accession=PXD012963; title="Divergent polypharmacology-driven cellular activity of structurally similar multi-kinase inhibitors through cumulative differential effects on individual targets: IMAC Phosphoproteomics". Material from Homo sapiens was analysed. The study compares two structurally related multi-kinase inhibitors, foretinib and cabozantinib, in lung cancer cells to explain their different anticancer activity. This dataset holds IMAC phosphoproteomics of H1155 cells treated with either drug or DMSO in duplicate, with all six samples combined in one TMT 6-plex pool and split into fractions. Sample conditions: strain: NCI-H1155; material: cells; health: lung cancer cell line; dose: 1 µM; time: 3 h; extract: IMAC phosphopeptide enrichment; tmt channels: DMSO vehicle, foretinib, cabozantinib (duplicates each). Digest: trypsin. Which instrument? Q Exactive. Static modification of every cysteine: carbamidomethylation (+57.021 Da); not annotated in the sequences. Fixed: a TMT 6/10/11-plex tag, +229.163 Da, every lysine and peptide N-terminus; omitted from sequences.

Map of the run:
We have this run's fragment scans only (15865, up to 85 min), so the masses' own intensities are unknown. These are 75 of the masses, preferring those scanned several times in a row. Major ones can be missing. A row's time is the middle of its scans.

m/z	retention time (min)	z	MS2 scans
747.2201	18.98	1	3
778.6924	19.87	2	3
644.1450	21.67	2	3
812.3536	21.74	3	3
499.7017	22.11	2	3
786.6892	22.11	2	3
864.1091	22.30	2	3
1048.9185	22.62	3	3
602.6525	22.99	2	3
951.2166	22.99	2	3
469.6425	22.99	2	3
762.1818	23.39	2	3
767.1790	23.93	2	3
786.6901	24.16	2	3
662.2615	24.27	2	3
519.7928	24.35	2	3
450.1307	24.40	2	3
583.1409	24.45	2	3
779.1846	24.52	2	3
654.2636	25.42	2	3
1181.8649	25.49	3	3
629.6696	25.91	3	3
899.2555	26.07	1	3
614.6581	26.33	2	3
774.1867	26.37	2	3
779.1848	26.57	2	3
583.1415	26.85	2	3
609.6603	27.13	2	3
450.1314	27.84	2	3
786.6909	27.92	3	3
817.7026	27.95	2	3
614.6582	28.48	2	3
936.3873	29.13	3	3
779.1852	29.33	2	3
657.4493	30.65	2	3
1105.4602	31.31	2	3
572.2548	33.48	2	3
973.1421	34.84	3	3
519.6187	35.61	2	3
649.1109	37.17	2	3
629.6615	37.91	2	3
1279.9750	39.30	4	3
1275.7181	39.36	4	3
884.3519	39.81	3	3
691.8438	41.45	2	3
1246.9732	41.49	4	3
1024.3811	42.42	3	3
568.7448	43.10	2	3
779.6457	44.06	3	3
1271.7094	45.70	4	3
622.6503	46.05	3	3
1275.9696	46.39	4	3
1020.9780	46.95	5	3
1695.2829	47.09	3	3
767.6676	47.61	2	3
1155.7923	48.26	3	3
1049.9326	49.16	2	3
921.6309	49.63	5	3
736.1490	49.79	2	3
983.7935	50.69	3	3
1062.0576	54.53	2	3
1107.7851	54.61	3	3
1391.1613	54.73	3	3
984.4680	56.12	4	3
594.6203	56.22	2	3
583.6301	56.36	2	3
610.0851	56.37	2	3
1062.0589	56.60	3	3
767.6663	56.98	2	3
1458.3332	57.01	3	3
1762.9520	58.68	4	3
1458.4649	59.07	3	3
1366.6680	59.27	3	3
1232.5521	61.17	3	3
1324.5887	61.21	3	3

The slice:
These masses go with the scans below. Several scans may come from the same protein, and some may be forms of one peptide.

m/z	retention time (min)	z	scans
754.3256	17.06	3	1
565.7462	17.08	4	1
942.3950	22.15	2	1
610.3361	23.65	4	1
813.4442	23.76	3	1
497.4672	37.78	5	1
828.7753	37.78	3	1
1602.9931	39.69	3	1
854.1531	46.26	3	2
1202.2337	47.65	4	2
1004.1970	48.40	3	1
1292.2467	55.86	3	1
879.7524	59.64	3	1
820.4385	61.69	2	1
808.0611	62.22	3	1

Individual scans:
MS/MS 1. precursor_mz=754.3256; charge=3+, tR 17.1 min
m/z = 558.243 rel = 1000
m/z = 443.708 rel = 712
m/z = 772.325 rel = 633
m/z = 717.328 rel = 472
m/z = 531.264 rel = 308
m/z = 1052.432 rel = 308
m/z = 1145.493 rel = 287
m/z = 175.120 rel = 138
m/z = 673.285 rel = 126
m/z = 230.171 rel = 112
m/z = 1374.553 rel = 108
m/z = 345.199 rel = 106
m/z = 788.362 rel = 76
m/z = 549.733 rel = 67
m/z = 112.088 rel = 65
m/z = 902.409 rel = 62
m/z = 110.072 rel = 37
Ions assigned: 175.12 [y1] | 673.29 [y6] | 443.71 [y8^2+] | 558.24 [y11^2+] | 772.33 [y17^2+] | 345.20 [b1] | 531.26 [b3] | 717.33 [b5] | 788.36 [b6] | 902.41 [b8] | 1145.49 [b11] | 1374.55 [b14] | 549.73 [y11-NH3^2+] | 110.07 [H immonium] | 112.09 [R-NH3 immonium] | 230.17 [whole tag]
Proposed peptide: DADADAGGGADGGDGRGGHSCR as its M+1 isotope, probability 90%

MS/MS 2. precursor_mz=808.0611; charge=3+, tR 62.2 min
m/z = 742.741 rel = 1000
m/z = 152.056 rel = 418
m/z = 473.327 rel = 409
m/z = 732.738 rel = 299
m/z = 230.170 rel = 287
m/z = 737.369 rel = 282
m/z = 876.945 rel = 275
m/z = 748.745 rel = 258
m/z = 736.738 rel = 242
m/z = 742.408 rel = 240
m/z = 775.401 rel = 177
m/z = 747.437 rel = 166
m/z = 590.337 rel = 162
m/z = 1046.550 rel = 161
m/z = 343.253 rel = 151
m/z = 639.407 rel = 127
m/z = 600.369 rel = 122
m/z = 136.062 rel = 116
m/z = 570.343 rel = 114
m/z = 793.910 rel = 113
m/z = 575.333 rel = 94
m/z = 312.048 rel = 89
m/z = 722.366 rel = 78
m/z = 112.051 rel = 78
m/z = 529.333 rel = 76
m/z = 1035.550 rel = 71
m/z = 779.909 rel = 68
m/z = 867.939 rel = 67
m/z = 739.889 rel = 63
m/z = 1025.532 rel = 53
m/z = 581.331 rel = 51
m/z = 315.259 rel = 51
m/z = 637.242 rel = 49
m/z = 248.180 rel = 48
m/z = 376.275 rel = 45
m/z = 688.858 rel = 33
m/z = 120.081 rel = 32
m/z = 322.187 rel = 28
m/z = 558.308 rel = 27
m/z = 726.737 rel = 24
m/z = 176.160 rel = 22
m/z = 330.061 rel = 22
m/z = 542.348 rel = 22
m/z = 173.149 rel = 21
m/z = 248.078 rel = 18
Ions assigned: 376.28 [y1] | 473.33 [y2] | 343.25 [b1] | 529.33 [b2] | 600.37 [b3] | 747.44 [b4] | 1046.55 [b7] | 542.35 [y3-H3PO4] | 639.41 [y4-H3PO4] | 793.91 [b12-H3PO4^2+] | 315.26 [a1] | 120.08 [F immonium] | 230.17 [whole tag]
Proposed peptide: LWAFPSDS[+79.9663]SRDLPS[+79.9663]PK as its M+1 isotope, probability 45%; LWAFPSDSS[+79.9663]RDLPS[+79.9663]PK as its M+1 isotope, probability 45%; LWAFPS[+79.9663]DSSRDLPS[+79.9663]PK as its M+1 isotope, probability 5%

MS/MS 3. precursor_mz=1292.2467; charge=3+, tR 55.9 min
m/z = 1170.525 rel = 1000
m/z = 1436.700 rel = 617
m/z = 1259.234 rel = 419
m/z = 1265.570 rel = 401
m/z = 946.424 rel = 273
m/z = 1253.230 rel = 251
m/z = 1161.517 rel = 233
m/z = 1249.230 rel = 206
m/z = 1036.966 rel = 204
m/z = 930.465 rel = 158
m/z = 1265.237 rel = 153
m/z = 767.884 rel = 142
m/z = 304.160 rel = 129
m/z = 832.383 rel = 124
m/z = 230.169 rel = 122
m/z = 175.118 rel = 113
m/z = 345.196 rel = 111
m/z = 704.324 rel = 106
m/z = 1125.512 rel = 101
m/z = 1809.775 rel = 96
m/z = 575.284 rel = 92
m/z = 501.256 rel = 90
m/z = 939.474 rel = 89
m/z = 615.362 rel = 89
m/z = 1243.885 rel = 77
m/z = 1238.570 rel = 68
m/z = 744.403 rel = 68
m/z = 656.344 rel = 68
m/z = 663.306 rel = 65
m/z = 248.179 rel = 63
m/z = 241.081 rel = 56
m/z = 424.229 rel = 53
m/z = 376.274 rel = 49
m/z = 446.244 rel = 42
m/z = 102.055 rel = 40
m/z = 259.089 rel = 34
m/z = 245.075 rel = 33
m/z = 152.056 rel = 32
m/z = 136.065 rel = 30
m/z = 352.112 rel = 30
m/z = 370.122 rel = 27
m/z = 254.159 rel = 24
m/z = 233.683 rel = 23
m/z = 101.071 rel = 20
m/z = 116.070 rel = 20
Ions assigned: 175.12 [y1] | 304.16 [y2] | 663.31 [y5] | 1125.51 [y9] | 1436.70 [y12] | 345.20 [b1] | 446.24 [b2] | 575.28 [b3] | 704.32 [b4] | 832.38 [b5] | 946.42 [b6] | 1036.97 [b15^2+] | 930.47 [y16-H3PO4^2+] | 1170.53 [b18-H3PO4^2+] | 241.08 [int EE-H2O] | 245.08 [int ED] | 254.16 [int RP] | 259.09 [int EE] | 101.07 [Q immonium] | 102.06 [E immonium] | 230.17 [whole tag]
Proposed peptide: DTEEQNPETVNWEDRPST[+79.9663]PTILGYEVMEER as its M+1 isotope, probability 80%; DTEEQNPETVNWEDRPS[+79.9663]TPTILGYEVMEER as its M+1 isotope, probability 5%

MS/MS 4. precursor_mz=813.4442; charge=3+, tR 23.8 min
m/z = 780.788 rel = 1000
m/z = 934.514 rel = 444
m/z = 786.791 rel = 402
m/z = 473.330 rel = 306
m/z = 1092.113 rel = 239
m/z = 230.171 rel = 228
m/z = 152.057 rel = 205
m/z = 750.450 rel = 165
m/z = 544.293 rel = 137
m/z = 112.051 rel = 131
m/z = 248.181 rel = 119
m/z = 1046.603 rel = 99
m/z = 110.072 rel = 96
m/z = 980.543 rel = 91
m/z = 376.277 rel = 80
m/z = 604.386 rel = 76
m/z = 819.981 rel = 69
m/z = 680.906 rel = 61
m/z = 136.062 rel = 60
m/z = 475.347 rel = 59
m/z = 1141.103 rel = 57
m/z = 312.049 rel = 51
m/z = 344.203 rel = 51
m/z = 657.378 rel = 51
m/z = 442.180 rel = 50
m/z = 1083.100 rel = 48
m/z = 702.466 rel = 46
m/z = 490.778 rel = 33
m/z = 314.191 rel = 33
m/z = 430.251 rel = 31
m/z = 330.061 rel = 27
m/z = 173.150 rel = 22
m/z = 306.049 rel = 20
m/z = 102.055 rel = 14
Ions assigned: 376.28 [y1] | 473.33 [y2] | 702.47 [b2] | 980.54 [b4] | 490.78 [b4^2+] | 819.98 [b8^2+] | 680.91 [y8-H3PO4^2+] | 934.51 [b10-H3PO4^2+] | 780.79 [parent-H3PO4^3+] | 230.17 [whole tag]
Proposed peptide: KDYDTLSKCS[+79.9663]PK, probability 90%

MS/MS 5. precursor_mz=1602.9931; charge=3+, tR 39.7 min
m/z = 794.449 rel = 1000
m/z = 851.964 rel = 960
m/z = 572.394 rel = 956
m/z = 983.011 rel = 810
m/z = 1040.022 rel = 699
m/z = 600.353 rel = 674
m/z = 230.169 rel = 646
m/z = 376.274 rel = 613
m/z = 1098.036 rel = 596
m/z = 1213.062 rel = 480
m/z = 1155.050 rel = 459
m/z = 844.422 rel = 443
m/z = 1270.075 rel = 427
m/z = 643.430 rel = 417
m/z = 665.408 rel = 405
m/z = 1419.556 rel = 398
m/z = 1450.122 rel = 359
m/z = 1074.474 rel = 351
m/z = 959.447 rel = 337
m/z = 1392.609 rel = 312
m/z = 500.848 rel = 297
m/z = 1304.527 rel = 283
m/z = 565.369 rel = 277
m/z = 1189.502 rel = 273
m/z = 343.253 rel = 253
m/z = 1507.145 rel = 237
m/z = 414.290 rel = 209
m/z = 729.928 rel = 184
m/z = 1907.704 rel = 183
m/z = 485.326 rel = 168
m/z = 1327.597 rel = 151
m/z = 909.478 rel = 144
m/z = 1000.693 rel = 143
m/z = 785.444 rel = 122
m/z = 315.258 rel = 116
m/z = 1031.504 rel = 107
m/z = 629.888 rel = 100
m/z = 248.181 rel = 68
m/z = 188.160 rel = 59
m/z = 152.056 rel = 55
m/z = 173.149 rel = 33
Ions assigned: 376.27 [y1] | 572.39 [y3] | 643.43 [y4] | 1000.69 [y5] | 500.85 [y5^2+] | 565.37 [y6^2+] | 629.89 [y7^2+] | 665.41 [y8^2+] | 729.93 [y9^2+] | 794.45 [y10^2+] | 851.96 [y11^2+] | 909.48 [y12^2+] | 983.01 [y13^2+] | 1098.04 [y15^2+] | 1213.06 [y17^2+] | 1392.61 [y20^2+] | 1450.12 [y21^2+] | 343.25 [b1] | 414.29 [b2] | 485.33 [b3] | 600.35 [b4] | 844.42 [b6] | 959.45 [b7] | 1074.47 [b8] | 1189.50 [b9] | 1304.53 [b10] | 1419.56 [b11] | 1907.70 [b15] | 785.44 [y10-H2O^2+] | 315.26 [a1] | 230.17 [whole tag]
Proposed peptide: LAADEDDDDDDEEDDDEDDDDDDFDDEEAEEKAPVK as its M+1 isotope, probability 99%

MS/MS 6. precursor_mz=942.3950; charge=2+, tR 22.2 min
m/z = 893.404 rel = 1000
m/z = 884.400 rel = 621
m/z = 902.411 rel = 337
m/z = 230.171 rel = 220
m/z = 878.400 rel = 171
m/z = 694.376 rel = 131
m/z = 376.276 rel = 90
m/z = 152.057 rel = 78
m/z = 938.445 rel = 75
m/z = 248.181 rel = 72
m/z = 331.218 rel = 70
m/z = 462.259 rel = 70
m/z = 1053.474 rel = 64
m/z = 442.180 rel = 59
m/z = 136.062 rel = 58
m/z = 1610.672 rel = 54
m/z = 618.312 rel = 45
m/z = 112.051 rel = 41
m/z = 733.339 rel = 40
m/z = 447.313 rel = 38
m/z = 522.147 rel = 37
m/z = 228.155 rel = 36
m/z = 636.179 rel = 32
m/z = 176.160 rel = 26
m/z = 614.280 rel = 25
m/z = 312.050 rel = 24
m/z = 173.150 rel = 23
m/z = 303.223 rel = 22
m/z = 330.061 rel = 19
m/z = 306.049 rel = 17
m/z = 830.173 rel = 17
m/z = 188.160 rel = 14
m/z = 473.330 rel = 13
Ions assigned: 376.28 [y1] | 447.31 [y2] | 694.38 [y4] | 938.45 [y6] | 1053.47 [y7] | 331.22 [b1] | 462.26 [b2] | 618.31 [b4-H3PO4] | 733.34 [b5-H3PO4] | 303.22 [a1] | 893.40 [parent-H3PO4^2+] | 230.17 [whole tag]
Proposed peptide: TMSS[+79.9663]DDEDCSAK, probability 55%; TMS[+79.9663]SDDEDCSAK, probability 40%

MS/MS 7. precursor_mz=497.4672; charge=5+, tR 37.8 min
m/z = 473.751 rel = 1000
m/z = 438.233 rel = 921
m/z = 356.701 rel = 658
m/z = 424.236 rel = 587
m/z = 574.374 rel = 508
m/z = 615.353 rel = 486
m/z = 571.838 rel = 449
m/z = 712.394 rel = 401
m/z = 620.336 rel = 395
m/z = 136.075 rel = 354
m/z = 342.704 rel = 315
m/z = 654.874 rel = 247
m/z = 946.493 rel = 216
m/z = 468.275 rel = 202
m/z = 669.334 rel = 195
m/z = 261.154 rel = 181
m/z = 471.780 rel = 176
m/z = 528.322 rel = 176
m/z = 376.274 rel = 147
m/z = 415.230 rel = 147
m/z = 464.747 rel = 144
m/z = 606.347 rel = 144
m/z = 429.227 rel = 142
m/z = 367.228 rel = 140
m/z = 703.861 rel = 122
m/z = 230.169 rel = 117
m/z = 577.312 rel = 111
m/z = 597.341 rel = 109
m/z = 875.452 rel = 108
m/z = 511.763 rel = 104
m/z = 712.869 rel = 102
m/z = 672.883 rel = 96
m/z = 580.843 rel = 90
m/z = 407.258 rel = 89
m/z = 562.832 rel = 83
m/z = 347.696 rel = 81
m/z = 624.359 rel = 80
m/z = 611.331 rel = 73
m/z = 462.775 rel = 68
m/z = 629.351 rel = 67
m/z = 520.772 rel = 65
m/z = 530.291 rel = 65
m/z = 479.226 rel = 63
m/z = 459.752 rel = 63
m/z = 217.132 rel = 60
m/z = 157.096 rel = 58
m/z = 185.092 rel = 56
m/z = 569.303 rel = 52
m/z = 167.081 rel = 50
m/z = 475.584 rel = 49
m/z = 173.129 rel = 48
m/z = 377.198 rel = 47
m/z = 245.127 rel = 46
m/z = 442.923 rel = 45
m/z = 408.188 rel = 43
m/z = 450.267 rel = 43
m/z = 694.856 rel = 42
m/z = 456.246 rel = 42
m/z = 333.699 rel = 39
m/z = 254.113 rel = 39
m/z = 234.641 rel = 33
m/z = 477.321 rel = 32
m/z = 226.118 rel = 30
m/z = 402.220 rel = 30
Ions assigned: 376.27 [y1] | 477.32 [y2] | 574.37 [y3] | 456.25 [y5^2+] | 520.77 [y6^2+] | 577.31 [y7^2+] | 712.87 [y10^2+] | 475.58 [y10^3+] | 367.23 [b1] | 468.28 [b2] | 234.64 [b2^2+] | 712.39 [b4] | 356.70 [b4^2+] | 875.45 [b5] | 438.23 [b5^2+] | 946.49 [b6] | 473.75 [b6^2+] | 530.29 [b7^2+] | 407.26 [y5-H3PO4^2+] | 471.78 [y6-H3PO4^2+] | 511.76 [y6-H2O^2+] | 528.32 [y7-H3PO4^2+] | 571.84 [y8-H3PO4^2+] | 615.35 [y9-H3PO4^2+] | 703.86 [y10-H2O^2+] | 450.27 [b2-H2O] | 347.70 [b4-H2O^2+] | 429.23 [b5-H2O^2+] | 464.75 [b6-H2O^2+] | 157.10 [int PS-CO] | 167.08 [int PS-H2O] | 185.09 [int PS] | 217.13 [int PF-CO] | 245.13 [int PF] | 408.19 [int PFY] | 479.23 [int PFYA] | 136.08 [Y immonium] | 230.17 [whole tag]
Proposed peptide: HTPFYALPSSLERT[+79.9663]PTK, probability 99%

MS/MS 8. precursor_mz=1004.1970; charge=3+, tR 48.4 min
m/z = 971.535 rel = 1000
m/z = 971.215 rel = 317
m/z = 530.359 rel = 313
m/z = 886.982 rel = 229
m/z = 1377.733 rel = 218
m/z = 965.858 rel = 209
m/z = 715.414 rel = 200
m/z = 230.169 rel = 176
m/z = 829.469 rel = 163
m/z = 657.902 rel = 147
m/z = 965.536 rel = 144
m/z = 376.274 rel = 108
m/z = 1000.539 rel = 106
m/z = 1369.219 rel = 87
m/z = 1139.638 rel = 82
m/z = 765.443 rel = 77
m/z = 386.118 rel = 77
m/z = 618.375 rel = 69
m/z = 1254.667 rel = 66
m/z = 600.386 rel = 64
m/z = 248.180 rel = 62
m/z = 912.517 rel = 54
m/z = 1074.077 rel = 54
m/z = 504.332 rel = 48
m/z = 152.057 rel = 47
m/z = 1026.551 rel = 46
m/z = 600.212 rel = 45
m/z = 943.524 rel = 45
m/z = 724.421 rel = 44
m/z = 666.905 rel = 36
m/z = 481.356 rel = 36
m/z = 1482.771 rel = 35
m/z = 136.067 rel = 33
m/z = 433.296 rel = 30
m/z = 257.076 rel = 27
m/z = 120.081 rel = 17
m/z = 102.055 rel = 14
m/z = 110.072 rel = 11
Ions assigned: 376.27 [y1] | 504.33 [y2] | 618.38 [y3] | 765.44 [y4] | 912.52 [y5] | 1026.55 [y6] | 1139.64 [y7] | 1254.67 [y8] | 1482.77 [y10] | 530.36 [b3^2+] | 600.39 [b5-H3PO4^2+] | 657.90 [b6-H3PO4^2+] | 715.41 [b7-H3PO4^2+] | 829.47 [b9-H3PO4^2+] | 886.98 [b10-H3PO4^2+] | 943.52 [b11-H3PO4^2+] | 1000.54 [b12-H3PO4^2+] | 1074.08 [b13-H3PO4^2+] | 120.08 [F immonium] | 230.17 [whole tag]
Proposed peptide: KKDAS[+79.9663]DDLDDLNFFNQK as its M+1 isotope, probability 99%

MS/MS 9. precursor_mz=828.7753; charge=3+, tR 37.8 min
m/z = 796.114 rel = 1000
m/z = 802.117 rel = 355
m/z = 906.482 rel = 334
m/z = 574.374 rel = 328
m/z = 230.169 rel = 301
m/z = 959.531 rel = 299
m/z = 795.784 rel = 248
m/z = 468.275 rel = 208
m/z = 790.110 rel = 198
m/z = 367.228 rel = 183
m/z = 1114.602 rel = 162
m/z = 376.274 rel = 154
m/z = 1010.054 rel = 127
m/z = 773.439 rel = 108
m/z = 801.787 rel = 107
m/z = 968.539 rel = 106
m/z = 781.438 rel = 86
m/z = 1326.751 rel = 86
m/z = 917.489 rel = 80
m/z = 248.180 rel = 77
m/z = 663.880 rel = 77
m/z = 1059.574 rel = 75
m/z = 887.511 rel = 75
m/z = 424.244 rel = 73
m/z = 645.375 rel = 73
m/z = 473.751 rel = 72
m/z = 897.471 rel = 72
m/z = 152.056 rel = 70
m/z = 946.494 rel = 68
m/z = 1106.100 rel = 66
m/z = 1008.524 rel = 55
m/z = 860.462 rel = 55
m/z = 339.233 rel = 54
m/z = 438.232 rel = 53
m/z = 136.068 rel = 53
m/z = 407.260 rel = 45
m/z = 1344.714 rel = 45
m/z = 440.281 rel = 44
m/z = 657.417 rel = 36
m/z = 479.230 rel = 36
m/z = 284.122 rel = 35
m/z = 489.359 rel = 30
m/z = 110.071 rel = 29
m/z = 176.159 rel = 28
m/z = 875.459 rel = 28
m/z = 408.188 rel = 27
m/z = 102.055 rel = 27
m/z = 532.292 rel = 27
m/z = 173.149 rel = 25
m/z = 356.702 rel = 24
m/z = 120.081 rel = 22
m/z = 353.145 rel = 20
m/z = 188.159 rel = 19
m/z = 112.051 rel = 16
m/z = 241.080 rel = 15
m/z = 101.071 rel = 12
Ions assigned: 376.27 [y1] | 574.37 [y3] | 1008.52 [y15^2+] | 367.23 [b1] | 468.28 [b2] | 356.70 [b4^2+] | 875.46 [b5] | 438.23 [b5^2+] | 946.49 [b6] | 473.75 [b6^2+] | 1059.57 [b7] | 657.42 [y4-H3PO4] | 407.26 [y5-H3PO4^2+] | 1326.75 [y10-H3PO4] | 663.88 [y10-H3PO4^2+] | 959.53 [y15-H3PO4^2+] | 1010.05 [y16-H3PO4^2+] | 906.48 [b14-H3PO4^2+] | 339.23 [a1] | 440.28 [a2] | 795.78 [parent-H3PO4^3+] | 408.19 [int PFY] | 479.23 [int PFYA] | 102.06 [E immonium] | 110.07 [H immonium] | 120.08 [F immonium] | 230.17 [whole tag] | 796.11 [parent-H3PO4^3+ isotope]
Proposed peptide: HTPFYALPSSLERT[+79.9663]PTK as its M+1 isotope, probability 85%; HTPFYALPS[+79.9663]SLERTPTK as its M+1 isotope, probability 5%

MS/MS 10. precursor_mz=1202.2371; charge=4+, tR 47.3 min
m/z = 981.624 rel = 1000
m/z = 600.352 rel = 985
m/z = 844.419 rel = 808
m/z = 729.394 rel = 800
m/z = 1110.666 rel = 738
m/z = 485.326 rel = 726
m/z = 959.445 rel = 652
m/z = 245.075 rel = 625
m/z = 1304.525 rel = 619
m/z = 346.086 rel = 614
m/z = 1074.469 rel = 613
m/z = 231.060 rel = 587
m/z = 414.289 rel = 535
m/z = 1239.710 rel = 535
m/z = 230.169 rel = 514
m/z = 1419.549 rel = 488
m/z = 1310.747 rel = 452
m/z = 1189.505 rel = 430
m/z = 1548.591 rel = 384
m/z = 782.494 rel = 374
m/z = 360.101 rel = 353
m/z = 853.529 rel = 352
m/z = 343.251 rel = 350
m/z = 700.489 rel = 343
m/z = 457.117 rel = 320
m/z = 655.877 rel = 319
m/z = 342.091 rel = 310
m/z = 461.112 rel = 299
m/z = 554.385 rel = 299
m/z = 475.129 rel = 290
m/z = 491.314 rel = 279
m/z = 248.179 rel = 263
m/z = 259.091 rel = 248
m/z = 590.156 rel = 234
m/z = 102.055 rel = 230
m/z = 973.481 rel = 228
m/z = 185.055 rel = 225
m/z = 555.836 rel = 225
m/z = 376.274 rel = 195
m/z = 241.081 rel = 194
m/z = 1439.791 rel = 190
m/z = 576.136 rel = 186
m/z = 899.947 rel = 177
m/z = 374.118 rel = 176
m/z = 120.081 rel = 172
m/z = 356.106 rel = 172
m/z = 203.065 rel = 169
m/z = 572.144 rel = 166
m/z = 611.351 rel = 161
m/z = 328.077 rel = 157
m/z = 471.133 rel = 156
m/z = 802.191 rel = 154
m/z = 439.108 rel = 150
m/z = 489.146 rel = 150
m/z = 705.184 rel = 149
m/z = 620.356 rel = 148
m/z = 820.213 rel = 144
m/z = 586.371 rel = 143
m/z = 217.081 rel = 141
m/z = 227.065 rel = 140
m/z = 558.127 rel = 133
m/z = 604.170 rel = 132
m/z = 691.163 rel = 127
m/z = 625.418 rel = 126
Ions assigned: 376.27 [y1] | 343.25 [b1] | 414.29 [b2] | 485.33 [b3] | 600.35 [b4] | 729.39 [b5] | 844.42 [b6] | 959.45 [b7] | 1074.47 [b8] | 1189.51 [b9] | 1304.53 [b10] | 1419.55 [b11] | 1548.59 [b12] | 554.39 [y3-H2O] | 625.42 [y4-H2O] | 342.09 [int DED-H2O] | 346.09 [int DDD] | 356.11 [int DEE-H2O] | 360.10 [int DED] | 374.12 [int DEE] | 461.11 [int DDDD] | 475.13 [int DEDD] | 489.15 [int DDEE] | 102.06 [E immonium] | 120.08 [F immonium] | 230.17 [whole tag]
Proposed peptide: LAADEDDDDDDEEDDDEDDDDDDFDDEEAEEKAPVK, probability 90%

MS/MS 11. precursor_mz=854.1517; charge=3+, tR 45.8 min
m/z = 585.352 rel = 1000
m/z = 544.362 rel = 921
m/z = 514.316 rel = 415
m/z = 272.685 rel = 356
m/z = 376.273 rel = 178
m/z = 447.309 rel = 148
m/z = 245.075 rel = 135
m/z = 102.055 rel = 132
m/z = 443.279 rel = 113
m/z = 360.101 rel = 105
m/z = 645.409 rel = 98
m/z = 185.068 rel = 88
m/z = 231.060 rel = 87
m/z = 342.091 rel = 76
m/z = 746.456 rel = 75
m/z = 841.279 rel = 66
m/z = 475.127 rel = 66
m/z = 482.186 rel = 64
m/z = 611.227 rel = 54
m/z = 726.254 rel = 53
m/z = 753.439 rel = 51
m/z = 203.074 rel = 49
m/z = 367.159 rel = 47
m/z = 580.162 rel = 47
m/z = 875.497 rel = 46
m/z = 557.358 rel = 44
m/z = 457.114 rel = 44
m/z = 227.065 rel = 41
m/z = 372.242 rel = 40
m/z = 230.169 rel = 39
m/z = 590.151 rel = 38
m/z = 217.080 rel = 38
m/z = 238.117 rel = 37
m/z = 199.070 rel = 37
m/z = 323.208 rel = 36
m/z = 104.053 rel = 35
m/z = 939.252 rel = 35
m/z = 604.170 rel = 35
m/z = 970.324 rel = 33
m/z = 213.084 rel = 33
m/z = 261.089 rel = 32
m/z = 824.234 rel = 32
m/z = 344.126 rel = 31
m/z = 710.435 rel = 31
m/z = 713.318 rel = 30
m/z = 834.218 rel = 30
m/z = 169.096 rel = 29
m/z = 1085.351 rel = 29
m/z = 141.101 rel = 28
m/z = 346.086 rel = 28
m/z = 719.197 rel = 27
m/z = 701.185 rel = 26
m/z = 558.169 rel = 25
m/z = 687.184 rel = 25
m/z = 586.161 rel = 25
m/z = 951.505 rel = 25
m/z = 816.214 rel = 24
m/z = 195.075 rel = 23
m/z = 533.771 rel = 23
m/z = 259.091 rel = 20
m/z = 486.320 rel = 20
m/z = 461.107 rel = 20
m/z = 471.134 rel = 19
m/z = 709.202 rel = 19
Ions assigned: none made
Proposed peptide: no reliable match

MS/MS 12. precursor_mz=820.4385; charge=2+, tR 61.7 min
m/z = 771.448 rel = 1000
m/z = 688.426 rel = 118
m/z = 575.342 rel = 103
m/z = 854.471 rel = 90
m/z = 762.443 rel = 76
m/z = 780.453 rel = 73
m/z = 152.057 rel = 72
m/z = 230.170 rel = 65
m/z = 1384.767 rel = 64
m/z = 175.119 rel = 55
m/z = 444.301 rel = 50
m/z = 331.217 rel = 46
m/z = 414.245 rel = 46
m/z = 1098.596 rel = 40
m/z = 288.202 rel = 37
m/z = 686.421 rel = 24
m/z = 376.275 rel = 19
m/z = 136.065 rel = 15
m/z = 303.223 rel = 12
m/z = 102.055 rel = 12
Ions assigned: 175.12 [y1] | 288.20 [y2] | 331.22 [b1] | 444.30 [b2] | 575.34 [b3] | 688.43 [b4] | 414.25 [y4-H3PO4] | 854.47 [y8-H3PO4] | 1098.60 [y10-H3PO4] | 303.22 [a1] | 771.45 [parent-H3PO4^2+] | 102.06 [E immonium] | 230.17 [whole tag]
Proposed peptide: TLMLPLTEGS[+79.9663]LR, probability 95%; TLMLPLT[+79.9663]EGSLR, probability 5%

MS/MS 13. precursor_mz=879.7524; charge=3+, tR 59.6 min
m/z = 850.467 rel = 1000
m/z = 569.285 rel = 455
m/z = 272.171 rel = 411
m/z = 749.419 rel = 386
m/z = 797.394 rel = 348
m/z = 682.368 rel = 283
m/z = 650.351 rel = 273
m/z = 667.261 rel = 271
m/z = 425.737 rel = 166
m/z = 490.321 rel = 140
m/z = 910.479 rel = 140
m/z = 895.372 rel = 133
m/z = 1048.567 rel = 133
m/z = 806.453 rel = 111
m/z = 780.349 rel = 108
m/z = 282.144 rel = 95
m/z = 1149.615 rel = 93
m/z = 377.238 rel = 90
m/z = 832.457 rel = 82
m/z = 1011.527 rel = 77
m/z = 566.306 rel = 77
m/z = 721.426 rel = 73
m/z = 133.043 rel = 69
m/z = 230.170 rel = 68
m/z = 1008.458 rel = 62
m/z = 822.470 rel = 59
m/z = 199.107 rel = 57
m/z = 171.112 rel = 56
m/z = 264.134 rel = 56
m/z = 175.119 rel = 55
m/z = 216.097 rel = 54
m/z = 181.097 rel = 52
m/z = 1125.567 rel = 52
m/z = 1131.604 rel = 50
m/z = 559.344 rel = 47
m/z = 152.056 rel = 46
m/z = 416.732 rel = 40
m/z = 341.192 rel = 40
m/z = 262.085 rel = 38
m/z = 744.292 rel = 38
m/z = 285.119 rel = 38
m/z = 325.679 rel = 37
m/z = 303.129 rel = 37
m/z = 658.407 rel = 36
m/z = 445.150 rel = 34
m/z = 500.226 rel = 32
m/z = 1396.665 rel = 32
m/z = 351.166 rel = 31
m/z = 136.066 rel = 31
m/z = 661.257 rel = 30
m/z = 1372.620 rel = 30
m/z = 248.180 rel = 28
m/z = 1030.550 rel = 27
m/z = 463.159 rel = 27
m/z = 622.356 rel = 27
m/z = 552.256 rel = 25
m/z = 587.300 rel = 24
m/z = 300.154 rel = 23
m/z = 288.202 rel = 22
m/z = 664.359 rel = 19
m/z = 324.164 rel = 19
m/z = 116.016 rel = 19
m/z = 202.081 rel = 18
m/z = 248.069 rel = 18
Ions assigned: 175.12 [y1] | 272.17 [y2] | 377.24 [b1] | 490.32 [b2] | 650.35 [b3] | 749.42 [b4] | 850.47 [b5] | 1048.57 [b7] | 1149.62 [b8] | 1396.67 [b10] | 341.19 [y3-H3PO4] | 832.46 [b5-H2O] | 1030.55 [b7-H2O] | 1131.60 [b8-H2O] | 622.36 [a3] | 721.43 [a4] | 822.47 [a5] | 171.11 [int TP-CO] | 181.10 [int TP-H2O] | 199.11 [int TP] | 202.08 [int SN] | 216.10 [int NT] | 248.07 [int CS] | 262.09 [int TC] | 282.14 [int TPT-H2O] | 285.12 [int SNT-H2O] | 300.15 [int TPT] | 303.13 [int SNT] | 463.16 [int TCSN] | 661.26 [int PTTCSN] | 133.04 [C(cam) immonium] | 230.17 [whole tag]
Proposed peptide: FICVTPTTCSNTIDLPM[+15.9949]S[+79.9663]PR as its M+2 isotope, probability 95%

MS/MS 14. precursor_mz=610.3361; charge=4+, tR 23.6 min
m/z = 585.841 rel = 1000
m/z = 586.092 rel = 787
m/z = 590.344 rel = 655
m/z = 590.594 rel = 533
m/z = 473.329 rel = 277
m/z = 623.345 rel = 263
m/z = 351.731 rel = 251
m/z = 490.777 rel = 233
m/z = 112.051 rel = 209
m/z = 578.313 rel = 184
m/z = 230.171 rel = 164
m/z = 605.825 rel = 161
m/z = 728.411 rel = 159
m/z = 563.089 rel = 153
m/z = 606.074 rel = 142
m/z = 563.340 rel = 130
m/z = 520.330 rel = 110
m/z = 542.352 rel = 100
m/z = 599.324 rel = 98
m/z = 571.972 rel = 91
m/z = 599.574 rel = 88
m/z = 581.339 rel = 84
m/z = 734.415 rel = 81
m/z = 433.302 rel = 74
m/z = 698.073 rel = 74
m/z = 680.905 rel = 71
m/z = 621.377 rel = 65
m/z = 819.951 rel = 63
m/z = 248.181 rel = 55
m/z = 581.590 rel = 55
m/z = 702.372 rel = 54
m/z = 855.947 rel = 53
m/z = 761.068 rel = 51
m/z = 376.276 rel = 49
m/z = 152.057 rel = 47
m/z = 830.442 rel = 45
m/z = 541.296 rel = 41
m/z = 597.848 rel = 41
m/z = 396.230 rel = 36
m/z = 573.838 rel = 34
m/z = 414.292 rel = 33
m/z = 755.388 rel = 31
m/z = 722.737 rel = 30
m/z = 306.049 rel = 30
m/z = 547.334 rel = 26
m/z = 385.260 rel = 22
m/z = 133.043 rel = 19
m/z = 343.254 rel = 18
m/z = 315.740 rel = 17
The same neutral mass as scan 4, in a different charge state and at about the same time. Recurring here: scan 4's b4^2+, y1 and y2.
Ions assigned: 376.28 [y1] | 473.33 [y2] | 351.73 [b2^2+] | 490.78 [b4^2+] | 541.30 [b5^2+] | 597.85 [b6^2+] | 542.35 [y3-H3PO4] | 573.84 [y6-H3PO4^2+] | 680.91 [y8-H3PO4^2+] | 819.95 [y10-H3PO4^2+] | 585.84 [parent-H3PO4^4+] | 606.07 [parent-NH3^4+] | 133.04 [C(cam) immonium] | 230.17 [whole tag] | 586.09 [parent-H3PO4^4+ isotope]
Proposed peptide: KDYDTLSKCS[+79.9663]PK, probability 98%

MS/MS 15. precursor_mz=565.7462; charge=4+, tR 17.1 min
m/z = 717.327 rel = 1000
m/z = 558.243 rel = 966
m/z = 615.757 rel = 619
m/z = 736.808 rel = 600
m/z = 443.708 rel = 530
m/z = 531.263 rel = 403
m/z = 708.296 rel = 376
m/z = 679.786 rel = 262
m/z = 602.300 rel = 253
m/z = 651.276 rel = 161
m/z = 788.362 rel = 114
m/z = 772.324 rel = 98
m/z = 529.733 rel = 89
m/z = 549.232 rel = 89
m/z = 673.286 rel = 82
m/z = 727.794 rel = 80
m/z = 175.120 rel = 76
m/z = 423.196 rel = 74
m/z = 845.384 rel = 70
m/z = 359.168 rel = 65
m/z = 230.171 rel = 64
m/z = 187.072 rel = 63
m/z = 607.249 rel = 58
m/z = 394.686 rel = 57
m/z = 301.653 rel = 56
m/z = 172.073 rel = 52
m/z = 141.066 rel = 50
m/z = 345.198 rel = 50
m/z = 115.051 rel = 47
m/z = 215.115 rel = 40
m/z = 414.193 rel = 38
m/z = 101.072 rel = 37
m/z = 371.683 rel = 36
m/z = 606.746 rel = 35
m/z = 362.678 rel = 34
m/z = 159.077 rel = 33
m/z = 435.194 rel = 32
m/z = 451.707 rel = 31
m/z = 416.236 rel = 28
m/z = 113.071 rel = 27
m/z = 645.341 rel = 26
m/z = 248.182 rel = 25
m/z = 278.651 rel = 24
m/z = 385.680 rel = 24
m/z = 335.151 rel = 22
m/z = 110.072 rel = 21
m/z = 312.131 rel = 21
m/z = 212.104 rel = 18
Ions assigned: 175.12 [y1] | 335.15 [y2] | 673.29 [y6] | 443.71 [y8^2+] | 529.73 [y10^2+] | 558.24 [y11^2+] | 615.76 [y12^2+] | 651.28 [y13^2+] | 679.79 [y14^2+] | 708.30 [y15^2+] | 736.81 [y16^2+] | 772.32 [y17^2+] | 345.20 [b1] | 416.24 [b2] | 531.26 [b3] | 602.30 [b4] | 717.33 [b5] | 788.36 [b6] | 845.38 [b7] | 435.19 [y8-NH3^2+] | 549.23 [y11-H2O^2+] | 606.75 [y12-H2O^2+] | 607.25 [y12-NH3^2+] | 115.05 [int GG] | 159.08 [int AD-CO] | 172.07 [int GGG] | 187.07 [int AD] | 110.07 [H immonium] | 230.17 [whole tag]
Proposed peptide: DADADAGGGADGGDGRGGHSCR, probability 99%

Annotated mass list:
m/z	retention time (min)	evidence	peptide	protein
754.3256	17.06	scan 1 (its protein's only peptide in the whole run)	DADADAGGGADGGDGRGGHSCR as its M+1 isotope	LAGE3 (rests on one peptide)
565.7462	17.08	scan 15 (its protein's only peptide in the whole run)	DADADAGGGADGGDGRGGHSCR	LAGE3 (rests on one peptide)
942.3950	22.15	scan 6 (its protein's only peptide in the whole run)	TMSS[+79.9663]DDEDCSAK (site uncertain)	INTS10 (rests on one peptide)
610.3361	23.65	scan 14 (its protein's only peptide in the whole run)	KDYDTLSKCS[+79.9663]PK	BAIAP2L1 (rests on one peptide)
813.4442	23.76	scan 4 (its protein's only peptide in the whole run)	KDYDTLSKCS[+79.9663]PK	BAIAP2L1 (rests on one peptide)
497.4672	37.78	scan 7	HTPFYALPSSLERT[+79.9663]PTK	YEATS2
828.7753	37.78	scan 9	HTPFYALPSSLERT[+79.9663]PTK as its M+1 isotope (site uncertain)	YEATS2
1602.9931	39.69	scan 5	LAADEDDDDDDEEDDDEDDDDDDFDDEEAEEKAPVK as its M+1 isotope	NPM1
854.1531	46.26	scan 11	no label	-
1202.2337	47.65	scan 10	LAADEDDDDDDEEDDDEDDDDDDFDDEEAEEKAPVK	NPM1
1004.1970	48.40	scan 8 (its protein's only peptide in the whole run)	KKDAS[+79.9663]DDLDDLNFFNQK as its M+1 isotope	EIF2S2 (rests on one peptide)
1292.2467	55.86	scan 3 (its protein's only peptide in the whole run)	DTEEQNPETVNWEDRPST[+79.9663]PTILGYEVMEER as its M+1 isotope (site uncertain)	SNX16 (rests on one peptide)
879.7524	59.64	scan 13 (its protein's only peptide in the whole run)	FICVTPTTCSNTIDLPM[+15.9949]S[+79.9663]PR as its M+2 isotope	STAT3 (rests on one peptide)
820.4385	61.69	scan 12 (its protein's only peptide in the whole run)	TLMLPLTEGS[+79.9663]LR (site uncertain)	MIGA2 (rests on one peptide)
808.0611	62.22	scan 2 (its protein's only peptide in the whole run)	LWAFPSDS[+79.9663]SRDLPS[+79.9663]PK as its M+1 isotope (site uncertain)	BBX (rests on one peptide)